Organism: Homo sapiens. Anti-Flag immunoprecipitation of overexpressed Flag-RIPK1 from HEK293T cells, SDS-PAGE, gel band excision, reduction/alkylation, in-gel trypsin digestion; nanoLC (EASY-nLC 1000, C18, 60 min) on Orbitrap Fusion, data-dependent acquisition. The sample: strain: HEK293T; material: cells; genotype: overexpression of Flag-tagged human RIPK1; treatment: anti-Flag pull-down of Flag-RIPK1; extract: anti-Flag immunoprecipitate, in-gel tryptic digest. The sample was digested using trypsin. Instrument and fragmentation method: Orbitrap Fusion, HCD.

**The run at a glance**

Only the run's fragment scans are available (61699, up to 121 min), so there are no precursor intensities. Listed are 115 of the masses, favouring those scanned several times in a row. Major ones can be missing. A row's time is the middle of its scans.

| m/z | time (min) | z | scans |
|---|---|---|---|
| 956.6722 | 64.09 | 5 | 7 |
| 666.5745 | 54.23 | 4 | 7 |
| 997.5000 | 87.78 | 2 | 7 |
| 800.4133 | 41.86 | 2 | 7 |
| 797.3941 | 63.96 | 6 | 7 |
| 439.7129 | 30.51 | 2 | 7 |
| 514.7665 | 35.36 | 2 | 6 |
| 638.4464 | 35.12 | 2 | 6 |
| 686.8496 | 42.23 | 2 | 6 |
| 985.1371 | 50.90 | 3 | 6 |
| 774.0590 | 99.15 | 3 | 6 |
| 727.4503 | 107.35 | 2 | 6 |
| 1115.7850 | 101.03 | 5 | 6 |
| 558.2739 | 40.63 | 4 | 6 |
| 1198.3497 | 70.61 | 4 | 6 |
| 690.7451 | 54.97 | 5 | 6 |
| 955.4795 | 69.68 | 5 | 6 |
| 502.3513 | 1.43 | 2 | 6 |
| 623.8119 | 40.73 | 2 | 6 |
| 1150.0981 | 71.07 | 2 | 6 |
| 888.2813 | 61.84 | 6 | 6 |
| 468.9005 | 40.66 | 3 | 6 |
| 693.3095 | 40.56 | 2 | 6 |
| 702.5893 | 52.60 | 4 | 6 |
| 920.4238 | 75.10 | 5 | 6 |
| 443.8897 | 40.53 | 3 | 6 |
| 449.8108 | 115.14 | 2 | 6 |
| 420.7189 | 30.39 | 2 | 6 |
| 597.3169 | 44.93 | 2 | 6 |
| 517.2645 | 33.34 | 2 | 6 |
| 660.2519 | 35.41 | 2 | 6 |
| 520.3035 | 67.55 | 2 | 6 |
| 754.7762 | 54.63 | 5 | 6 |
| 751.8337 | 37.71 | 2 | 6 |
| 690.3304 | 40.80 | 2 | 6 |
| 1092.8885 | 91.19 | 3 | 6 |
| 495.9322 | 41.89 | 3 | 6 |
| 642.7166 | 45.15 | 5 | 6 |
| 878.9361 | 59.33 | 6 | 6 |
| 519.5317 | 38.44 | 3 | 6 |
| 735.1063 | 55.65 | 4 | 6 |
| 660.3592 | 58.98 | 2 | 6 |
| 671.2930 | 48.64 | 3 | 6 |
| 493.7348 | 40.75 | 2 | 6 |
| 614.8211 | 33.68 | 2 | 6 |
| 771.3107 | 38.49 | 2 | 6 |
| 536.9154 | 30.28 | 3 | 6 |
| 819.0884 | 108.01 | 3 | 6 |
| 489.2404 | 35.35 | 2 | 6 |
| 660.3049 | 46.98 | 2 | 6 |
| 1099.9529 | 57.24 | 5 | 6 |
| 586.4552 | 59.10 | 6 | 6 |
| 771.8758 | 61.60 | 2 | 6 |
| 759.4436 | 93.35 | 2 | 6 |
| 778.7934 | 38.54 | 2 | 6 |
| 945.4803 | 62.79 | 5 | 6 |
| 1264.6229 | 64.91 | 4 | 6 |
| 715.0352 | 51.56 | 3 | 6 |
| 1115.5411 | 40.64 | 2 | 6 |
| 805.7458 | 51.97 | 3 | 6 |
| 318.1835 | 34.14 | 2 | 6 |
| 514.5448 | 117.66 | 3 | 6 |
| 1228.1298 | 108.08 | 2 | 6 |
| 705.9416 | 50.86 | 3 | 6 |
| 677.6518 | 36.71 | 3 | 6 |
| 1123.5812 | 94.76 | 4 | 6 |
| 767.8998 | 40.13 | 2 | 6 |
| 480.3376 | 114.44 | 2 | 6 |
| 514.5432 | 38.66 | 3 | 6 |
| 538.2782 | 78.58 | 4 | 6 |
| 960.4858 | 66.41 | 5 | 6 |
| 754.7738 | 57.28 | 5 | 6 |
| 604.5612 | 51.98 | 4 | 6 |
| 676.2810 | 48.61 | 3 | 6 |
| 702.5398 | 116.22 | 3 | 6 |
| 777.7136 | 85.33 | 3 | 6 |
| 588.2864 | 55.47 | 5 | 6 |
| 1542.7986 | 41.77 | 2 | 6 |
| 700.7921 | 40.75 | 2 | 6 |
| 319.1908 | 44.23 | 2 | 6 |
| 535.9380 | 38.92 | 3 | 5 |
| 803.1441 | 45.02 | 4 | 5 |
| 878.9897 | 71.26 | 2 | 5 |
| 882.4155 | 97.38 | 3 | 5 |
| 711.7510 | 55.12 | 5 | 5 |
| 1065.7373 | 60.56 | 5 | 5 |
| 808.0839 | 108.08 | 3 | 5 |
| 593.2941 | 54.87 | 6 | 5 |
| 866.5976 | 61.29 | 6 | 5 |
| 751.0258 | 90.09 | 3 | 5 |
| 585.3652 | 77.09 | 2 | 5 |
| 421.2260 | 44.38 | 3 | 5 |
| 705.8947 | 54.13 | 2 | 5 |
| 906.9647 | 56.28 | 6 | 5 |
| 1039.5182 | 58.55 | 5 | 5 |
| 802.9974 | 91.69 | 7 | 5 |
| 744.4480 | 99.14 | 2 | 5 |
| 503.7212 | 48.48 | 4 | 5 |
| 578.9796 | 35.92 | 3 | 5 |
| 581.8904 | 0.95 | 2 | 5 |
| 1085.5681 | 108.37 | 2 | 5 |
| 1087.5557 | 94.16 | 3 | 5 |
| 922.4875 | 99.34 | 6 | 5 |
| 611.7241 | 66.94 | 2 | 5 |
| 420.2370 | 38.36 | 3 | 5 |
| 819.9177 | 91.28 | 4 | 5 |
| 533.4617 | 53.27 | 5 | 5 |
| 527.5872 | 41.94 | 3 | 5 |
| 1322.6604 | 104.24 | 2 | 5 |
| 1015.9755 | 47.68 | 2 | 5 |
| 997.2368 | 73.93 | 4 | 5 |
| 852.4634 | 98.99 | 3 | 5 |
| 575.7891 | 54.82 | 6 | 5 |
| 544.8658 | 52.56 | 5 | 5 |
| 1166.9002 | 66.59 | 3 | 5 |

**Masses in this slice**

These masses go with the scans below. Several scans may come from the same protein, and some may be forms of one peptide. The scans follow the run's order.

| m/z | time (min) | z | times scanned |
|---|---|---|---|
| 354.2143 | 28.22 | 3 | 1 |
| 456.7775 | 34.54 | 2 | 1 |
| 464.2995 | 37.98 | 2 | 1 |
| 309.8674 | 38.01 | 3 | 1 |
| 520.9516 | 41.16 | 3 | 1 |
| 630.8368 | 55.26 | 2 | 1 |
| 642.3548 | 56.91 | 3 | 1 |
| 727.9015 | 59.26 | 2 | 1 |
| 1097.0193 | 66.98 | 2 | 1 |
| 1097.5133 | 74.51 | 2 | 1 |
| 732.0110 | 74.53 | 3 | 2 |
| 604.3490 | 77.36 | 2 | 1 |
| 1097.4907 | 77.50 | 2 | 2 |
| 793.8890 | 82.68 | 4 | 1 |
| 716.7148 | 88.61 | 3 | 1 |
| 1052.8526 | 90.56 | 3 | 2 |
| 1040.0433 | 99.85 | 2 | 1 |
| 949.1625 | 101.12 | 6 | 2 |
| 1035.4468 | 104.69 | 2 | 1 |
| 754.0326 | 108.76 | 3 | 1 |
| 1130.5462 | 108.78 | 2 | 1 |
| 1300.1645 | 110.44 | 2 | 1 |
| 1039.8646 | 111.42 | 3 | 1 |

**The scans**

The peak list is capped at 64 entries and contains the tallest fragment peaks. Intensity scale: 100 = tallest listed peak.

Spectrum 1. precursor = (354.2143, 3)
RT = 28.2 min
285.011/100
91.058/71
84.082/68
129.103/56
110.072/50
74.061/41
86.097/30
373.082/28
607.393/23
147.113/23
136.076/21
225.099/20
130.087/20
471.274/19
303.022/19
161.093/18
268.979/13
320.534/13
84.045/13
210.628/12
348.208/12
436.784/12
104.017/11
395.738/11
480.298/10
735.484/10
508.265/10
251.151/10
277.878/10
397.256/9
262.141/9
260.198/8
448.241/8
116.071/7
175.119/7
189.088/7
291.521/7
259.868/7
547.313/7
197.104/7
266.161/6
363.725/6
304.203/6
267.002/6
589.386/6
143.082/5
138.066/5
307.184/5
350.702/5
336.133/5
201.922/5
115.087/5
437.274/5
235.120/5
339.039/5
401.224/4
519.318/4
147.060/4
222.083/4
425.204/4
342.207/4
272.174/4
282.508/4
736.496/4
Call: TSHKPLHLK
Confidence in the match: firm, 99%
Alternative assignments: n/a
From: Zinc finger MIZ domain-containing protein 1 (ZMIZ1, Q9ULJ6)
Annotation: 74.061 y(1)²⁺, 84.082 immonium K-NH3, 86.097 immonium L/I, 110.072 immonium H, 129.103 y(1)-H2O, 130.087 y(1)-NH3, 147.113 y(1), 161.093 a(2), 189.088 b(2), 260.198 y(2), 291.521 y(7)³⁺, 304.203 y(5)²⁺, 320.534 y(8)³⁺, 348.208 precursor-H2O³⁺, 397.256 y(3), 401.224 b(7)²⁺, 436.784 y(7)²⁺, 480.298 y(8)²⁺, 607.393 y(5), 735.484 y(6)

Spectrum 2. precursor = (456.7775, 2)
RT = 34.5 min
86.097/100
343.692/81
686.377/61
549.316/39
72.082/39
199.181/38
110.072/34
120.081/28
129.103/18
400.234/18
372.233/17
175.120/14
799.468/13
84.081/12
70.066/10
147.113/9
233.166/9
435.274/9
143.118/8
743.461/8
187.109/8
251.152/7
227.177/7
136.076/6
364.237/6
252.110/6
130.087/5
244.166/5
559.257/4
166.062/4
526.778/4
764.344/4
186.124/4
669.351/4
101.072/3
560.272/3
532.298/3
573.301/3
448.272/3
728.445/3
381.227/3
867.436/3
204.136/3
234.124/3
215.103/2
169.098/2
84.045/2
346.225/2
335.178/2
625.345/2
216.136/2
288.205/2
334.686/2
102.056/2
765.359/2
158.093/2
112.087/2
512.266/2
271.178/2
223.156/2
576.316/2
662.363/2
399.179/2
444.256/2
Call: IIHNFIR
Confidence in the match: firm, 99%
Alternative assignments: n/a
From: LanC-like protein 2 (LANCL2, Q9NS86)
Annotation: 86.097 immonium L/I, 110.072 immonium H, 112.087 immonium R-NH3, 120.081 immonium F, 158.093 y(1)-NH3, 175.120 y(1), 199.181 a(2), 223.156 internal IH-CO, 227.177 b(2), 251.152 internal IH, 252.110 internal HN, 271.178 y(2)-NH3, 288.205 y(2), 335.178 y(5)-NH3²⁺, 343.692 y(5)²⁺, 346.225 b(3)-H2O, 364.237 b(3), 399.179 internal HNF, 400.234 y(6)²⁺, 435.274 y(3), 512.266 internal IHNF, 532.298 y(4)-NH3, 549.316 y(4), 625.345 b(5), 669.351 y(5)-NH3, 686.377 y(5), 799.468 y(6)

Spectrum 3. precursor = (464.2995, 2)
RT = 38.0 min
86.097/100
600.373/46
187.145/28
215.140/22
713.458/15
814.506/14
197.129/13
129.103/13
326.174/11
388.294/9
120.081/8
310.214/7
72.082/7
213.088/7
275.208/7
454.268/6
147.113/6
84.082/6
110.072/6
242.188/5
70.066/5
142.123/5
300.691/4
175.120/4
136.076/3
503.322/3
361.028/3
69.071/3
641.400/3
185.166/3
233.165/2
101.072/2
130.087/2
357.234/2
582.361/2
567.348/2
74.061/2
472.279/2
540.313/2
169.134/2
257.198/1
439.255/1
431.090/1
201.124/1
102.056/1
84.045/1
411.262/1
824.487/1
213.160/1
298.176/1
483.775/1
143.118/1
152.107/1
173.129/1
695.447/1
Call: ITIPDIKK
Confidence in the match: firm, 99%
Alternative assignments: n/a
From: Serine/threonine-protein kinase Chk1 (CHEK1, O14757)
Annotation: 70.066 immonium P, 74.061 immonium T, 84.082 immonium K-NH3, 86.097 immonium L/I, 129.103 y(1)-H2O, 130.087 y(1)-NH3, 147.113 y(1), 187.145 a(2), 197.129 b(2)-H2O, 213.088 internal PD, 215.140 b(2), 242.188 internal IK, 257.198 y(2)-H2O, 275.208 y(2), 300.691 y(5)²⁺, 310.214 b(3)-H2O, 326.174 internal IPD, 357.234 y(6)²⁺, 388.294 y(3), 439.255 internal IPDI, 454.268 internal PDIK, 503.322 y(4), 582.361 y(5)-H2O, 600.373 y(5), 695.447 y(6)-H2O, 713.458 y(6), 814.506 y(7)

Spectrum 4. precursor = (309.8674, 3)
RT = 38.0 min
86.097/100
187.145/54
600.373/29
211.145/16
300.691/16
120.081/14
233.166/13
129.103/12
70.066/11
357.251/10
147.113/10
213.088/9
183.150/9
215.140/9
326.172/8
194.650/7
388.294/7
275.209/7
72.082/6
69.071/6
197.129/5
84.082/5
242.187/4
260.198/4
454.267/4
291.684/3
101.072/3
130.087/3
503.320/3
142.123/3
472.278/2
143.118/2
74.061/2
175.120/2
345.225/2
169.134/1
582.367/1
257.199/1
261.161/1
Same neutral mass as scan 3, in a different charge state and at about the same time. The peaks in common include that scan's b(2), y(1), y(2), y(3), y(4), y(5) and y(5)²⁺.
Call: ITIPDIKK
Confidence in the match: firm, 99%
Alternative assignments: n/a
From: Serine/threonine-protein kinase Chk1 (CHEK1, O14757)
Annotation: 70.066 immonium P, 74.061 y(1)²⁺, 84.082 immonium K-NH3, 86.097 immonium L/I, 129.103 y(1)-H2O, 130.087 y(1)-NH3, 147.113 y(1), 183.150 internal IP-CO, 187.145 a(2), 194.650 y(3)²⁺, 197.129 b(2)-H2O, 211.145 internal IP, 213.088 internal PD, 215.140 b(2), 242.187 internal IK, 257.199 y(2)-H2O, 275.209 y(2), 291.684 y(5)-H2O²⁺, 300.691 y(5)²⁺, 326.172 internal IPD, 388.294 y(3), 454.267 internal PDIK, 503.320 y(4), 582.367 y(5)-H2O, 600.373 y(5)

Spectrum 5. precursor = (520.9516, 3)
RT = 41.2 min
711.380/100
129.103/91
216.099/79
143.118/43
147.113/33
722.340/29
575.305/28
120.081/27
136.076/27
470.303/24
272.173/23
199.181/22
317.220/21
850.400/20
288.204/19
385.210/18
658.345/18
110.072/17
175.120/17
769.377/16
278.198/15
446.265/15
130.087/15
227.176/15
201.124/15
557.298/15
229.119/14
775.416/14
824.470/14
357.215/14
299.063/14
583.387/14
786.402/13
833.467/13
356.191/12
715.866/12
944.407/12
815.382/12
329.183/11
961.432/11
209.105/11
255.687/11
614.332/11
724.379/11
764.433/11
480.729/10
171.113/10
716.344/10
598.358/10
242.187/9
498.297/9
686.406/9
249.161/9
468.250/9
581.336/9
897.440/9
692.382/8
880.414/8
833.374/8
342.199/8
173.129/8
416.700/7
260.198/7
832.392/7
Call: IKDLLQQM(+15.99)EEGLK
Confidence in the match: firm, 99%
Alternative assignments: n/a
From: LanC-like protein 2 (LANCL2, Q9NS86)
Annotation: 129.103 y(1)-H2O, 130.087 y(1)-NH3, 147.113 y(1), 242.187 b(2), 260.198 y(2), 317.220 y(3), 357.215 b(3), 416.700 y(7)-H2O²⁺, 446.265 y(4), 470.303 b(4), 480.729 y(8)-H2O²⁺, 557.298 y(5)-H2O, 575.305 y(5), 583.387 b(5), 658.345 y(6)-CH4SO, 692.382 y(12)-CH4SO²⁺, 715.866 y(12)-NH3²⁺, 722.340 y(6), 724.379 y(12)²⁺, 786.402 y(7)-CH4SO, 832.392 y(7)-H2O, 833.374 y(7)-NH3, 850.400 y(7), 961.432 y(8)-NH3

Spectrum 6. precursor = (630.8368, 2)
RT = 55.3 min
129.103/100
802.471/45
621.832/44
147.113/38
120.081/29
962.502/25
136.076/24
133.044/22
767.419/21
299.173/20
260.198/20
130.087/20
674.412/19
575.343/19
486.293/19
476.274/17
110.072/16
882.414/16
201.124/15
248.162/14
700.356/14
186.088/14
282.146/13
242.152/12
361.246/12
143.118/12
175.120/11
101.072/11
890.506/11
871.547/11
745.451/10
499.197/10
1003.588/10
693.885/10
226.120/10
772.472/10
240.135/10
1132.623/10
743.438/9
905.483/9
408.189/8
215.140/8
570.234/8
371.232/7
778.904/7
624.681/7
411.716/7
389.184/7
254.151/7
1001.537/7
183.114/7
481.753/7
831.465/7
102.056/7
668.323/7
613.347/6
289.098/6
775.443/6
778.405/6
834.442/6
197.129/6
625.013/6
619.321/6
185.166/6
Call: QGLC(+57.02)GAVVDLTK
Confidence in the match: firm, 99%
Alternative assignments: n/a
From: DNA repair and recombination protein RAD54B (RAD54B, Q9Y620)
Annotation: 101.072 a(1), 129.103 y(1)-H2O, 130.087 y(1)-NH3, 133.044 immonium C(cam), 147.113 y(1), 186.088 b(2), 197.129 internal LT-H2O, 215.140 internal LT, 248.162 y(2), 282.146 b(3)-NH3, 289.098 internal C(+57.02)GA, 299.173 b(3), 361.246 y(3), 476.274 y(4), 481.753 y(9)²⁺, 499.197 b(5)-NH3, 570.234 b(6)-NH3, 575.343 y(5), 621.832 precursor-H2O²⁺, 668.323 b(7)-H2O, 674.412 y(6), 745.451 y(7), 802.471 y(8), 882.414 b(9)-H2O, 962.502 y(9)

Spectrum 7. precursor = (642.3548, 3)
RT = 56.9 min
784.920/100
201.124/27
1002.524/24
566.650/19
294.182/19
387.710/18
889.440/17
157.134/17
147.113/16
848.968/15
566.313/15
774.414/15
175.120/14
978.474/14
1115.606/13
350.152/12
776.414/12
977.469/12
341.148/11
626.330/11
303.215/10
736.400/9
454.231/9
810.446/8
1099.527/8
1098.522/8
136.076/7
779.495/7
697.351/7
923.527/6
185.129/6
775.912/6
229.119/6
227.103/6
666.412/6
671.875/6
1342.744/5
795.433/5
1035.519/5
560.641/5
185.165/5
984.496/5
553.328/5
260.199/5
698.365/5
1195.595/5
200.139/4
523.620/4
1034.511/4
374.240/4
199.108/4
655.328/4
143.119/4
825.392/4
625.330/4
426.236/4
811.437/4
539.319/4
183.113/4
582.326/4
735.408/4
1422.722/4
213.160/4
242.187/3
Call: DIKPENLLLDERDNLK
Confidence in the match: firm, 99%
Alternative assignments: n/a
From: Serine/threonine-protein kinase Chk1 (CHEK1, O14757)
Annotation: 147.113 y(1), 199.108 internal PE-CO, 201.124 a(2), 227.103 internal PE, 229.119 b(2), 242.187 y(2)-H2O, 260.199 y(2), 341.148 internal PEN, 374.240 y(3), 387.710 y(6)²⁺, 454.231 internal PENL, 566.313 y(14)³⁺, 566.650 y(14)³⁺ 13C, 671.875 y(11)²⁺, 697.351 b(6), 736.400 y(12)²⁺, 774.414 y(6), 775.912 y(13)-H2O²⁺, 776.414 b(13)²⁺, 784.920 y(13)²⁺, 810.446 b(7), 848.968 y(14)²⁺, 889.440 y(7), 923.527 b(8), 1002.524 y(8), 1115.606 y(9), 1342.744 y(11)

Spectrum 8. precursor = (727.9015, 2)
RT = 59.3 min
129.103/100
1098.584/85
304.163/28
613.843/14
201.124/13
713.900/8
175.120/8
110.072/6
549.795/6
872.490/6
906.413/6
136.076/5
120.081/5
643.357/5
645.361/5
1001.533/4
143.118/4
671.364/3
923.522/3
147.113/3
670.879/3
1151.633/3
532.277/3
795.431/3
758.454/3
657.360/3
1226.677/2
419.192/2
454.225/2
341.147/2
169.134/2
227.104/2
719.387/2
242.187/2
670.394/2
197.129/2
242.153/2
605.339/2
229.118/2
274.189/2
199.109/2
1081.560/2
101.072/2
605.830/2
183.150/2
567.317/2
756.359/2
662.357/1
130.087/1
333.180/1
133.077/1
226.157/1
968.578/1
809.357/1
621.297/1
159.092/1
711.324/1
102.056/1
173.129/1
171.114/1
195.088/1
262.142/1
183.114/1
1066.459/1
Compared with scan 7, this peptide measures about 470.25 Da lighter. Recurring here: scan 7's b(2) and b(8). Moved by the same mass: that scan's y(6) to 304.163 (y(2) here), y(7) to 419.192 (y(3) here), y(8) to 532.277 (y(4) here), y(9) to 645.361 (y(5) here), y(11) to 872.490 (y(7) here).
Call: DIKPENLLLDER
Confidence in the match: firm, 99%
Alternative assignments: n/a
From: Serine/threonine-protein kinase Chk1 (CHEK1, O14757)
Annotation: 102.056 immonium E, 175.120 y(1), 199.109 internal PE-CO, 201.124 a(2), 226.157 internal KP, 227.104 internal PE, 229.118 b(2), 242.187 internal IK, 304.163 y(2), 341.147 internal PEN, 419.192 y(3), 532.277 y(4), 549.795 y(9)²⁺, 567.317 b(10)-H2O²⁺, 605.339 y(10)-NH3²⁺, 613.843 y(10)²⁺, 645.361 y(5), 670.394 y(11)²⁺, 719.387 precursor-NH3²⁺, 758.454 y(6), 872.490 y(7), 923.522 b(8), 1001.533 y(8), 1081.560 y(9)-NH3, 1098.584 y(9), 1151.633 b(10), 1226.677 y(10)

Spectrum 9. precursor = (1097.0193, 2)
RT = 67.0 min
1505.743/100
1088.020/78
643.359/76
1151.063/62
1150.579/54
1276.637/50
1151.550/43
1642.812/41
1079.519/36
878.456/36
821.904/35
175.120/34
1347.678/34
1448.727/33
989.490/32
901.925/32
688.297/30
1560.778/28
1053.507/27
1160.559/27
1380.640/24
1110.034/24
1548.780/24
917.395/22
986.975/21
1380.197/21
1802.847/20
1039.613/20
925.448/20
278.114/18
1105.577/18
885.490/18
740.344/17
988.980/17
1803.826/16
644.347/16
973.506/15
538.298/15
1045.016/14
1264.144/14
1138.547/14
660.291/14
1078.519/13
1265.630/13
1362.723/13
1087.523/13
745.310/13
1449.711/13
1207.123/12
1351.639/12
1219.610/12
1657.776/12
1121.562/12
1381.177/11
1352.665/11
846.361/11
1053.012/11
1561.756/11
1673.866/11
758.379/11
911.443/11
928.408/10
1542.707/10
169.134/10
Call: GYGIC(+57.02)HGTAGNGYSFLSLYR
Confidence in the match: firm, 99%
Alternative assignments: n/a
From: LanC-like protein 2 (LANCL2, Q9NS86)
Annotation: 175.120 y(1), 278.114 b(3), 538.298 y(4), 660.291 a(6), 688.297 b(6), 745.310 b(7), 821.904 y(15)²⁺, 846.361 b(8), 885.490 y(7), 901.925 y(16)²⁺, 917.395 b(9), 986.975 y(18)²⁺, 1088.020 precursor-H2O²⁺, 1105.577 y(9), 1219.610 y(10), 1276.637 y(11), 1347.678 y(12), 1448.727 y(13), 1505.743 y(14), 1642.812 y(15), 1802.847 y(16)

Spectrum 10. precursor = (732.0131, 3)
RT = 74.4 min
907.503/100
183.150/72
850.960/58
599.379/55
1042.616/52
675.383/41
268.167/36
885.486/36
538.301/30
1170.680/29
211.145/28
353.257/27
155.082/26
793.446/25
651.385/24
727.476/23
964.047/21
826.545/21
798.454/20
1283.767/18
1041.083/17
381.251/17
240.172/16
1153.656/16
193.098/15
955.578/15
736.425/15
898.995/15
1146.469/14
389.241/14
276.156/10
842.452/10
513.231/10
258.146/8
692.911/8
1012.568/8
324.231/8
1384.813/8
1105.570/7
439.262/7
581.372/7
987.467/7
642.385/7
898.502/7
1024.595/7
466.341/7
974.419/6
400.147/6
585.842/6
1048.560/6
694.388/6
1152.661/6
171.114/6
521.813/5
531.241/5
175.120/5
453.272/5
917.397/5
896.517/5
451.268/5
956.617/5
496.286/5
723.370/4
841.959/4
Against scan 9, the neutral mass is about 0.99 Da heavier. The peaks in common include scan 9's b(9), y(1), y(4), y(7) and y(9). Moved by the same mass, divided by the ion's charge: that scan's y(18)²⁺ to 987.467.
Call: GYGIC(+57.02)HGTAGN(+0.98)GYSFLSLYR
Confidence in the match: firm, 98%
Alternative assignments: n/a
From: LanC-like protein 2 (LANCL2, Q9NS86)
Annotation: 175.120 y(1), 193.098 a(2), 451.268 y(3), 538.301 y(4), 651.385 y(5), 798.454 y(6), 885.486 y(7), 917.397 b(9), 974.419 b(10), 987.467 y(18)²⁺, 1048.560 y(8), 1105.570 y(9), 1146.469 b(12)

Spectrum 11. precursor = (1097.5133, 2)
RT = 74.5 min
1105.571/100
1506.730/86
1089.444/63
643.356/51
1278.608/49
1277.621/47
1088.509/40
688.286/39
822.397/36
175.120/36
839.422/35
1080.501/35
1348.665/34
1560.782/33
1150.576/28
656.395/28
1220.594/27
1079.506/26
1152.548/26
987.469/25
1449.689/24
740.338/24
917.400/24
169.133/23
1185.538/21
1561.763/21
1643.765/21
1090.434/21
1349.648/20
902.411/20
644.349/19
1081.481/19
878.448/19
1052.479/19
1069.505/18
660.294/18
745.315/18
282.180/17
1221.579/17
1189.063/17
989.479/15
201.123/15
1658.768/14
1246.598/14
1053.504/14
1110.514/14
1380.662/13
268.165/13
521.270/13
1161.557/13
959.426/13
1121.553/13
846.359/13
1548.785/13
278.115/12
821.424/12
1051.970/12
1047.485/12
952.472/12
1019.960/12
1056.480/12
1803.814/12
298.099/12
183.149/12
The same neutral mass as scan 10, at another charge and at about the same time. The peaks in common include that scan's b(9), y(1), y(9) and y(18)²⁺.
Call: GYGIC(+57.02)HGTAGN(+0.98)GYSFLSLYR
Confidence in the match: firm, 99%
Alternative assignments: n/a
From: LanC-like protein 2 (LANCL2, Q9NS86)
Annotation: 175.120 y(1), 201.123 internal LS, 278.115 b(3), 298.099 internal C(+57.02)H, 521.270 y(4)-NH3, 660.294 a(6), 688.286 b(6), 745.315 b(7), 822.397 y(15)²⁺, 846.359 b(8), 902.411 y(16)²⁺, 917.400 b(9), 987.469 y(18)²⁺, 1088.509 precursor-H2O²⁺, 1089.444 b(11), 1105.571 y(9), 1220.594 y(10), 1277.621 y(11), 1348.665 y(12), 1449.689 y(13), 1506.730 y(14), 1643.765 y(15), 1803.814 y(16)

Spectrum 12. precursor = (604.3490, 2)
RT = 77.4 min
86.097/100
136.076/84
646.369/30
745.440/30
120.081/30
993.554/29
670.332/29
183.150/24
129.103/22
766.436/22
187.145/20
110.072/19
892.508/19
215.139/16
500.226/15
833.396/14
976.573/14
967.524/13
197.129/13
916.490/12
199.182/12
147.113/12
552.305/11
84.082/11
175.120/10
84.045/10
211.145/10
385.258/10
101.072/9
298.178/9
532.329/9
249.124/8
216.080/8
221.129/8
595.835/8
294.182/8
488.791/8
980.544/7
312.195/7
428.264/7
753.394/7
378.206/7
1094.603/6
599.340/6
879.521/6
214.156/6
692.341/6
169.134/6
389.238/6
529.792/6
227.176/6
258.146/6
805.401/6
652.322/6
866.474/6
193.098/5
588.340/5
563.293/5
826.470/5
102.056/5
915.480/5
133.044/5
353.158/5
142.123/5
Call: LTTFVNFPLR
Confidence in the match: firm, 99%
Alternative assignments: n/a
From: Ubiquitin carboxyl-terminal hydrolase 2 (USP2, O75604)
Annotation: 86.097 immonium L/I, 120.081 immonium F, 175.120 y(1), 187.145 a(2), 197.129 b(2)-H2O, 215.139 b(2), 298.178 b(3)-H2O, 385.258 y(3), 532.329 y(4), 595.835 precursor-NH3²⁺, 646.369 y(5), 745.440 y(6), 892.508 y(7), 993.554 y(8), 1094.603 y(9)
Apparently also in the isolation window: HSQFIGYPITLYLEK [z=3] - 147.113 y(1), 353.158 b(3), 389.238 y(3), 500.226 b(4), 552.305 y(4), 670.332 b(6), 766.436 y(6), 833.396 b(7), 879.521 y(7), 976.573 y(8)

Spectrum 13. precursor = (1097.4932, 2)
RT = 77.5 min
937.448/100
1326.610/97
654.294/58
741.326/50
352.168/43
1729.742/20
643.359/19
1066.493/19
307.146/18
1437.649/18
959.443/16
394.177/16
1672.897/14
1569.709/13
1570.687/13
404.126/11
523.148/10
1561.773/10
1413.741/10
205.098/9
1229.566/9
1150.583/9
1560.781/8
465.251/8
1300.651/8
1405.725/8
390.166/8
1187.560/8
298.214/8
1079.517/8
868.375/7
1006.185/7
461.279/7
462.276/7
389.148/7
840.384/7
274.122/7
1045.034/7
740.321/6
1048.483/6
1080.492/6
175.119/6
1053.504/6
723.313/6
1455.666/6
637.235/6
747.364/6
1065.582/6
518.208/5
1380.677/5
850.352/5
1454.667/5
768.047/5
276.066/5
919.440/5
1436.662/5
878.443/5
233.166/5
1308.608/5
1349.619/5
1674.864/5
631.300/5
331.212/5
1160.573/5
Call: GFFIC(+57.02)DQPYEPVSPYSC(+57.02)K
Confidence in the match: firm, 99%
Alternative assignments: n/a
From: Bifunctional glutamate/proline--tRNA ligase (EPRS1, P07814)
Annotation: 205.098 b(2), 274.122 internal IC(+57.02), 276.066 internal C(+57.02)D, 307.146 y(2), 352.168 b(3), 389.148 internal IC(+57.02)D, 390.166 internal PYE, 394.177 y(3), 404.126 internal C(+57.02)DQ, 465.251 b(4), 654.294 y(5), 723.313 y(6)-H2O, 741.326 y(6), 850.352 b(7)-H2O, 868.375 b(7), 919.440 y(8)-H2O, 937.448 y(8), 1048.483 y(9)-H2O, 1066.493 y(9), 1229.566 y(10), 1308.608 y(11)-H2O, 1326.610 y(11), 1436.662 y(12)-H2O, 1437.649 y(12)-NH3, 1454.667 y(12), 1455.666 y(12) 13C, 1569.709 y(13), 1729.742 y(14)

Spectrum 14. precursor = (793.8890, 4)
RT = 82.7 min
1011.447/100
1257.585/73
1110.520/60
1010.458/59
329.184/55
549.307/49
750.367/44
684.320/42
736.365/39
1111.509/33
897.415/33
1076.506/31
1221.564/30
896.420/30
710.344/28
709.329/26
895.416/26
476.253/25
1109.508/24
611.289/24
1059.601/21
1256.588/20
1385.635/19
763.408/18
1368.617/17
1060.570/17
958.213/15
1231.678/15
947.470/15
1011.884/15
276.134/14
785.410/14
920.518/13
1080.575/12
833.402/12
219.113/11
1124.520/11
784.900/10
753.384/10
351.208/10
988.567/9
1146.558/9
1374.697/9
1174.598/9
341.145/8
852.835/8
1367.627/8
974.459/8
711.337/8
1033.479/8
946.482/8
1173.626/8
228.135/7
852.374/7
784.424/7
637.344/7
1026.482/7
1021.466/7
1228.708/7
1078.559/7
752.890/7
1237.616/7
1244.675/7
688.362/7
Call: VVLHDGDPNEPVSDYINANIIM(+15.99)PEFETK
Confidence in the match: good, 90%
Alternative assignments: n/a
From: Tyrosine-protein phosphatase non-receptor type 11 (PTPN11, Q06124)
Annotation: 736.365 b(7), 750.367 y(6), 833.402 y(7)-CH4SO, 897.415 y(7), 947.470 b(9), 1076.506 b(10), 1173.626 y(10)-CH4SO, 1237.616 y(10)
Apparently also in the isolation window: SIQFVDWC(+57.02)PTGFK [z=2] - 329.184 b(3), 476.253 b(4), 549.307 y(5), 895.416 y(7), 1109.508 y(9), 1256.588 y(10)

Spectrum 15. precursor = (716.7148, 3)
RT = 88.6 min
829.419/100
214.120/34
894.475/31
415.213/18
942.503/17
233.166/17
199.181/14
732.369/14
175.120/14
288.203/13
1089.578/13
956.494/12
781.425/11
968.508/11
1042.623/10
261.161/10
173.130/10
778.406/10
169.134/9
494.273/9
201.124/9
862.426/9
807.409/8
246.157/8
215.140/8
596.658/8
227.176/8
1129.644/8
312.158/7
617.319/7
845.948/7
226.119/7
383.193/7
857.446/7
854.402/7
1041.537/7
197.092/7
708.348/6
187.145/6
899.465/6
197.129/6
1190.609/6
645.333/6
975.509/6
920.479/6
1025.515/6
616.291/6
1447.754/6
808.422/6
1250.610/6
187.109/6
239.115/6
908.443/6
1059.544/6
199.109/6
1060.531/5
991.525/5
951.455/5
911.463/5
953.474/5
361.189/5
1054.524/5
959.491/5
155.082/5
Call: LFEGVAINNTFLPSQNDLR
Confidence in the match: firm, 99%
Alternative assignments: n/a
From: DNA repair and recombination protein RAD54B (RAD54B, Q9Y620)
Annotation: 175.120 y(1), 233.166 a(2), 261.161 b(2), 288.203 y(2), 415.213 y(7)²⁺, 645.333 y(5), 732.369 y(6), 829.419 y(7), 942.503 y(8), 1041.537 b(10)-H2O, 1059.544 b(10), 1089.578 y(9), 1190.609 y(10)

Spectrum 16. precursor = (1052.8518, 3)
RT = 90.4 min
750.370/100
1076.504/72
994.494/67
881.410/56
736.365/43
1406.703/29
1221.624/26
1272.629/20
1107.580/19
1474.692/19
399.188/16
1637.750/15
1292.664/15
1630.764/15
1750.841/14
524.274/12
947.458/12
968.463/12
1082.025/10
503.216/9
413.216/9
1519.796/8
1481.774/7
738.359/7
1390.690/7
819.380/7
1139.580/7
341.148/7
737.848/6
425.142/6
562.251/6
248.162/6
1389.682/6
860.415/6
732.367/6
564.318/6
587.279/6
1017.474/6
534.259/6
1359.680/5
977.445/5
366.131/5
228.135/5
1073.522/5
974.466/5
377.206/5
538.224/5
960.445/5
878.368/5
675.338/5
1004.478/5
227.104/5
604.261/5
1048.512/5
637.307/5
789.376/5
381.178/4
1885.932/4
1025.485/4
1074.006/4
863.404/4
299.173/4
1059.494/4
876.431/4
Relative to scan 14, the neutral mass is about 15.99 Da lighter. The peaks in common include that scan's b(7), b(9), b(10) and y(6). Shifted by that mass: that scan's y(7) to 881.410, y(10) to 1221.624.
Call: VVLHDGDPNEPVSDYINANIIMPEFETK
Confidence in the match: firm, 99%
Alternative assignments: n/a
From: Tyrosine-protein phosphatase non-receptor type 11 (PTPN11, Q06124)
Annotation: 227.104 internal EP, 228.135 internal IN, 248.162 y(2), 299.173 internal INA, 341.148 internal PNE, 366.131 internal SDY, 377.206 y(3), 399.188 internal PVSD, 413.216 internal INAN, 425.142 internal HDGD, 503.216 internal PEFE, 524.274 y(4), 562.251 internal PVSDY, 564.318 b(5), 587.279 b(11)²⁺, 604.261 internal PEFET, 675.338 internal PVSDYI, 732.367 y(6)-H2O, 736.365 b(7), 737.848 b(14)²⁺, 750.370 y(6), 819.380 b(15)²⁺, 863.404 y(7)-H2O, 881.410 y(7), 947.458 b(9), 968.463 b(18)²⁺, 994.494 y(8), 1025.485 b(19)²⁺, 1048.512 a(10), 1073.522 b(20)-NH3²⁺, 1076.504 b(10), 1082.025 b(20)²⁺, 1107.580 y(9), 1221.624 y(10), 1272.629 b(12), 1292.664 y(11), 1389.682 y(12)-NH3, 1390.690 y(12)-NH3 13C, 1406.703 y(12), 1474.692 b(14), 1519.796 y(13), 1637.750 b(15), 1750.841 b(16)

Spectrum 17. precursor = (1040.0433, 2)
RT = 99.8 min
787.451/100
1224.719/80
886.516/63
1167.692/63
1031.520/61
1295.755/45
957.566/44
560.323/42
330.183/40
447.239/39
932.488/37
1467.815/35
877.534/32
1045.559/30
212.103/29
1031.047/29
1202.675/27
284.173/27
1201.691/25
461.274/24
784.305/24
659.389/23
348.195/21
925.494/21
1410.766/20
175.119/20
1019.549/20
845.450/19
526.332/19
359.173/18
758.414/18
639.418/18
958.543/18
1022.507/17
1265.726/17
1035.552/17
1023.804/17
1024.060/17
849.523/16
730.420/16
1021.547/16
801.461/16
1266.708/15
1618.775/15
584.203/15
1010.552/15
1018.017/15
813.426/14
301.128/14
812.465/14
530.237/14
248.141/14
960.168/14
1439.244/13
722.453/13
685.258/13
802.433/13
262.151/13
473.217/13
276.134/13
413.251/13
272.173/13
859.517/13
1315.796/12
Call: VTFLC(+47.98)GDAGPLAVGAVIYHK
Confidence in the match: good, 90%
Alternative assignments: n/a
From: LanC-like protein 2 (LANCL2, Q9NS86)
Annotation: 284.173 y(2), 301.128 internal YH, 330.183 b(3)-H2O, 348.195 b(3), 447.239 y(3), 461.274 b(4), 560.323 y(4), 659.389 y(5), 730.420 y(6), 784.305 b(7), 787.451 y(7), 886.516 y(8), 957.566 y(9), 1031.047 precursor-H2O²⁺, 1031.520 precursor-NH3²⁺, 1167.692 y(11), 1224.719 y(12), 1295.755 y(13), 1410.766 y(14), 1467.815 y(15), 1618.775 y(16)

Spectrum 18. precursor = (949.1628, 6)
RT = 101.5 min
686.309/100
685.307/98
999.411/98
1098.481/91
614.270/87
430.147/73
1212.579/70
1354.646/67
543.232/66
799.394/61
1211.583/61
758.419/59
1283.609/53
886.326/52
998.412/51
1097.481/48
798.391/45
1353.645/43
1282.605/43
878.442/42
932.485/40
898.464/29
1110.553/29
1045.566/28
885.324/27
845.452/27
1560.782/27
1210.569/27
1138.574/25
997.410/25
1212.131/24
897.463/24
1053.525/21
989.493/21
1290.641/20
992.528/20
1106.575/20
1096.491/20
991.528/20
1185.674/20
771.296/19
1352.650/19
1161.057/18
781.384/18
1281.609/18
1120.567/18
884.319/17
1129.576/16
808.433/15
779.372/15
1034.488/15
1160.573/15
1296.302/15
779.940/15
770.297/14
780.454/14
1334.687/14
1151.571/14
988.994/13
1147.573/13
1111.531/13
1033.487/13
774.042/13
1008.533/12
Call: not identified

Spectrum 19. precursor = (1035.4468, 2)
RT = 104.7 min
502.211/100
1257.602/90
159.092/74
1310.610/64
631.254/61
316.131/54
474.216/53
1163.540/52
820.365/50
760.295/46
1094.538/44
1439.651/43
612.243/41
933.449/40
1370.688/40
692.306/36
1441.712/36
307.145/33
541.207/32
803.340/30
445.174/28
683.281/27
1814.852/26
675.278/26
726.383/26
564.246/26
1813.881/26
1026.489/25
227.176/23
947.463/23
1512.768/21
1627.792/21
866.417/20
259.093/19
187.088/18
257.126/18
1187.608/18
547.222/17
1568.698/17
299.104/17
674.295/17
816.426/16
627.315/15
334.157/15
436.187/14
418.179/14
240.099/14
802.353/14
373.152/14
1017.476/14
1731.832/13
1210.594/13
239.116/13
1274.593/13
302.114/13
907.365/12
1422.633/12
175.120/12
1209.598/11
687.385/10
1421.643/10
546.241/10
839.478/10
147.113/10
Call: (-17.03)-QGFWEEFETLQQQEC(+57.02)K
Confidence in the match: good, 90%
Alternative assignments: n/a
From: Tyrosine-protein phosphatase non-receptor type 11 (PTPN11, Q06124)
Annotation: 147.113 y(1), 159.092 immonium W, 259.093 internal EE, 299.104 b(3)-NH3, 307.145 y(2), 316.131 b(3), 334.157 internal FW, 418.179 y(3)-H2O, 436.187 y(3), 445.174 internal WEE, 474.216 a(4), 502.211 b(4), 546.241 y(4)-H2O, 547.222 y(4)-NH3, 564.246 y(4), 631.254 b(5), 674.295 y(5)-H2O, 675.278 y(5)-NH3, 692.306 y(5), 760.295 b(6), 802.353 y(6)-H2O, 803.340 y(6)-NH3, 820.365 y(6), 907.365 b(7), 933.449 y(7), 1017.476 y(8)-NH3, 1163.540 y(9), 1310.610 y(10), 1421.643 y(11)-H2O, 1422.633 y(11)-NH3, 1439.651 y(11), 1568.698 y(12)
Apparently also in the isolation window: QQWDAAIYFMEEALQAR [z=2] - 175.120 y(1), 257.126 b(2), 687.385 y(6), 816.426 y(7), 947.463 y(8), 1094.538 y(9), 1257.602 y(10), 1370.688 y(11), 1441.712 y(12), 1627.792 y(14)

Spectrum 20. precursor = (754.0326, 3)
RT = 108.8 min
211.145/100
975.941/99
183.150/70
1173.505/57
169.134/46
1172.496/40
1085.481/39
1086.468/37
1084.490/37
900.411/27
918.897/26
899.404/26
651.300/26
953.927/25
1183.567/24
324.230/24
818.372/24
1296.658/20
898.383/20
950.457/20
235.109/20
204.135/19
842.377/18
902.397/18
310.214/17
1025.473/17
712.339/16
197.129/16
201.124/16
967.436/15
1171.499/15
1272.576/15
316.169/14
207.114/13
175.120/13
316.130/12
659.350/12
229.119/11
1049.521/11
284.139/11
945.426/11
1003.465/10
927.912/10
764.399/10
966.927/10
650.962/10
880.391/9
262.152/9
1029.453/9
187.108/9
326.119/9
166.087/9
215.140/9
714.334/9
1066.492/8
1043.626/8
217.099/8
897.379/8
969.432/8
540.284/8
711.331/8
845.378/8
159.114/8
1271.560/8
Call: DLDPNEVWEIVGELGDGAFGK
Confidence in the match: good, 90%
Alternative assignments: n/a
From: Serine/threonine-protein kinase 10 (STK10, O94804)
Annotation: 187.108 y(2)-NH3, 201.124 a(2), 204.135 y(2), 229.119 b(2), 651.300 y(7), 764.399 y(8), 950.457 y(10), 969.432 b(8), 1049.521 y(11)

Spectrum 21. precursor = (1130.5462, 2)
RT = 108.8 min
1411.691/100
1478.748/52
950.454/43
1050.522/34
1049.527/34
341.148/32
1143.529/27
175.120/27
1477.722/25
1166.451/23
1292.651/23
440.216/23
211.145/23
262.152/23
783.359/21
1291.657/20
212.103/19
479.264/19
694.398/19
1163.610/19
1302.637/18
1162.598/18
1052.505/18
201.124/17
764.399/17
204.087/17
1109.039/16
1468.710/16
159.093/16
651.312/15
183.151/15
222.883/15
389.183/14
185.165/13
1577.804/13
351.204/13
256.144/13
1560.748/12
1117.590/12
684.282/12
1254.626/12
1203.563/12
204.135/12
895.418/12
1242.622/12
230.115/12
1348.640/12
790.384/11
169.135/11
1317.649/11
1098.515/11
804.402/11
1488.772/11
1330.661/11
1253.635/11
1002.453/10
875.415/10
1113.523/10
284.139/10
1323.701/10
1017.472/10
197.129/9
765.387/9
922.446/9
Same neutral mass as scan 20, in a different charge state and at about the same time. The peaks in common include scan 20's y(2), y(7), y(8), y(10) and y(11).
Call: DLDPNEVWEIVGELGDGAFGK
Confidence in the match: firm, 99%
Alternative assignments: n/a
From: Serine/threonine-protein kinase 10 (STK10, O94804)
Annotation: 159.093 immonium W, 201.124 a(2), 204.135 y(2), 341.148 internal PNE, 351.204 y(3), 440.216 internal LDPN, 479.264 y(5), 651.312 y(7), 684.282 b(6), 764.399 y(8), 783.359 b(7), 875.415 y(9)-H2O, 950.454 y(10), 1049.527 y(11), 1050.522 y(11) 13C, 1162.598 y(12), 1163.610 y(12) 13C, 1291.657 y(13), 1292.651 y(13) 13C, 1477.722 y(14)

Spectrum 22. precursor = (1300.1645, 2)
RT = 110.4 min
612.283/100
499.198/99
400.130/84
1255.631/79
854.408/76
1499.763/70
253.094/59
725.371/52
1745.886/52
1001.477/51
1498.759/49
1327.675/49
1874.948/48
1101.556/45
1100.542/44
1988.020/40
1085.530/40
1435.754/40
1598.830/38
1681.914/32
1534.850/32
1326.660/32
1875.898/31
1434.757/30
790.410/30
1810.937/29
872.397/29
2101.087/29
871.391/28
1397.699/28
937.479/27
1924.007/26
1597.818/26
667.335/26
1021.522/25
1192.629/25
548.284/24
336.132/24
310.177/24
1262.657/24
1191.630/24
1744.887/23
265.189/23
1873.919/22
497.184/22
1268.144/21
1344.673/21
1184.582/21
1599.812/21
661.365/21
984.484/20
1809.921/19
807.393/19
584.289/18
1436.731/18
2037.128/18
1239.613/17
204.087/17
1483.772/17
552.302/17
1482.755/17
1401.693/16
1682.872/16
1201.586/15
Call: GLFMVLDYLFRQNSRFADDYK selected as M+1
Confidence in the match: speculative, 30%
Alternative assignments: n/a
From: Fanconi anemia group J protein (BRIP1, Q9BX63), if the peptide is right
Annotation: 310.177 y(2), 548.284 b(5), 661.365 b(6), 790.410 b(13)-H2O²⁺, 1001.477 y(8), 1021.522 b(17)-NH3²⁺, 1483.772 b(12), 1597.818 b(13), 1598.830 b(13) 13C, 1988.020 b(16)

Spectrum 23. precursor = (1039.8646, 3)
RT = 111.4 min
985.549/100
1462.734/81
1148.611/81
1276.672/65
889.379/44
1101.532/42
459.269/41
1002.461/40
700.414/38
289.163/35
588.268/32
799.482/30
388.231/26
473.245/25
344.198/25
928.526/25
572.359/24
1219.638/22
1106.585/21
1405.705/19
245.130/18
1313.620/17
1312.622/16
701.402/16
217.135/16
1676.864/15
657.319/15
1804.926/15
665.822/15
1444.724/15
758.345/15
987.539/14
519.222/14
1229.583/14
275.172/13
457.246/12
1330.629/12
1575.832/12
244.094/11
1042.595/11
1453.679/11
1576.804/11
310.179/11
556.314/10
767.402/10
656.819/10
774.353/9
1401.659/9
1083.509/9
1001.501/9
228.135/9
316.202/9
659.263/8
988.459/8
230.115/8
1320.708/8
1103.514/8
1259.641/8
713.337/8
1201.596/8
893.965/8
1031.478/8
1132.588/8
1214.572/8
Call: (+42.01)-AVPFVEDWDLVQTLGEGAYGEVQLAVNR
Confidence in the match: firm, 99%
Alternative assignments: n/a
From: Serine/threonine-protein kinase Chk1 (CHEK1, O14757)
Annotation: 217.135 internal PF-CO, 228.135 internal VQ, 230.115 internal QT, 244.094 internal GEG, 245.130 internal PF, 289.163 y(2), 310.179 b(3), 344.198 internal VPF, 388.231 y(3), 457.246 b(4), 459.269 y(4), 556.314 b(5), 572.359 y(5), 588.268 internal PFVED, 700.414 y(6), 774.353 internal PFVEDW, 799.482 y(7), 893.965 y(17)-H2O²⁺, 928.526 y(8), 985.549 y(9), 1148.611 y(10), 1214.572 b(10), 1219.638 y(11), 1259.641 y(12)-NH3, 1276.672 y(12), 1405.705 y(13), 1444.724 y(14)-H2O, 1462.734 y(14), 1575.832 y(15), 1676.864 y(16), 1804.926 y(17)

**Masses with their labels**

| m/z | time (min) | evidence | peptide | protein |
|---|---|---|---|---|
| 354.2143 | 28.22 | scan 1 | TSHKPLHLK | ZMIZ1 |
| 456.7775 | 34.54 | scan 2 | IIHNFIR | LANCL2 |
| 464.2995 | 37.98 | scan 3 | ITIPDIKK | CHEK1 |
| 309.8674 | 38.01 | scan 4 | ITIPDIKK | CHEK1 |
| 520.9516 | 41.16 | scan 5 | IKDLLQQM(+15.99)EEGLK | LANCL2 |
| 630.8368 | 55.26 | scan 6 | QGLC(+57.02)GAVVDLTK | RAD54B |
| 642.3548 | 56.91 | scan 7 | DIKPENLLLDERDNLK | CHEK1 |
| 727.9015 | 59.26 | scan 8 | DIKPENLLLDER | CHEK1 |
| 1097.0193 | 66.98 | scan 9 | GYGIC(+57.02)HGTAGNGYSFLSLYR | LANCL2 |
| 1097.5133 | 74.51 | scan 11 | GYGIC(+57.02)HGTAGN(+0.98)GYSFLSLYR | LANCL2 |
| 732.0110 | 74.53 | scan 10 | GYGIC(+57.02)HGTAGN(+0.98)GYSFLSLYR | LANCL2 |
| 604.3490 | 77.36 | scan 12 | LTTFVNFPLR | USP2 |
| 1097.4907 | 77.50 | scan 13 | GFFIC(+57.02)DQPYEPVSPYSC(+57.02)K | EPRS1 |
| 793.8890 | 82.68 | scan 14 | VVLHDGDPNEPVSDYINANIIM(+15.99)PEFETK | PTPN11 |
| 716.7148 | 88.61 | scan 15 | LFEGVAINNTFLPSQNDLR | RAD54B |
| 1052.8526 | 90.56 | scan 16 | VVLHDGDPNEPVSDYINANIIMPEFETK | PTPN11 |
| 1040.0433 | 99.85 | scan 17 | VTFLC(+47.98)GDAGPLAVGAVIYHK | LANCL2 |
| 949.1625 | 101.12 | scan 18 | unknown | - |
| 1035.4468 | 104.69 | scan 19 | (-17.03)-QGFWEEFETLQQQEC(+57.02)K | PTPN11 |
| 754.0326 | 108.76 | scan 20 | DLDPNEVWEIVGELGDGAFGK | STK10 |
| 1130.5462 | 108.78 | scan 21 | DLDPNEVWEIVGELGDGAFGK | STK10 |
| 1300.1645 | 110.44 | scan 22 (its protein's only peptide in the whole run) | GLFMVLDYLFRQNSRFADDYK selected as M+1 (only a guess) | BRIP1, if the peptide is right (rests on one peptide) |
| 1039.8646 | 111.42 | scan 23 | (+42.01)-AVPFVEDWDLVQTLGEGAYGEVQLAVNR | CHEK1 |

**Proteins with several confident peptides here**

- Scans 2, 5, 9, 10, 11 and 17: 4 peptides of LanC-like protein 2 (LANCL2, Q9NS86). These scans cover residues 69-75, 81-93, 145-164 and 363-382 of its 450 residues.
- Scans 3, 4, 7, 8 and 23: 4 peptides of Serine/threonine-protein kinase Chk1 (CHEK1, O14757). These scans cover residues 2-29, 130-145 and 254-261 of its 476 residues.
- Scans 6 and 15: 2 peptides of DNA repair and recombination protein RAD54B (RAD54B, Q9Y620). These scans cover residues 43-61 and 786-797 of its 910 residues.
- Scans 14, 16 and 19: 2 peptides of Tyrosine-protein phosphatase non-receptor type 11 (PTPN11, Q06124). These scans cover residues 245-260 and 290-317 of its 593 residues.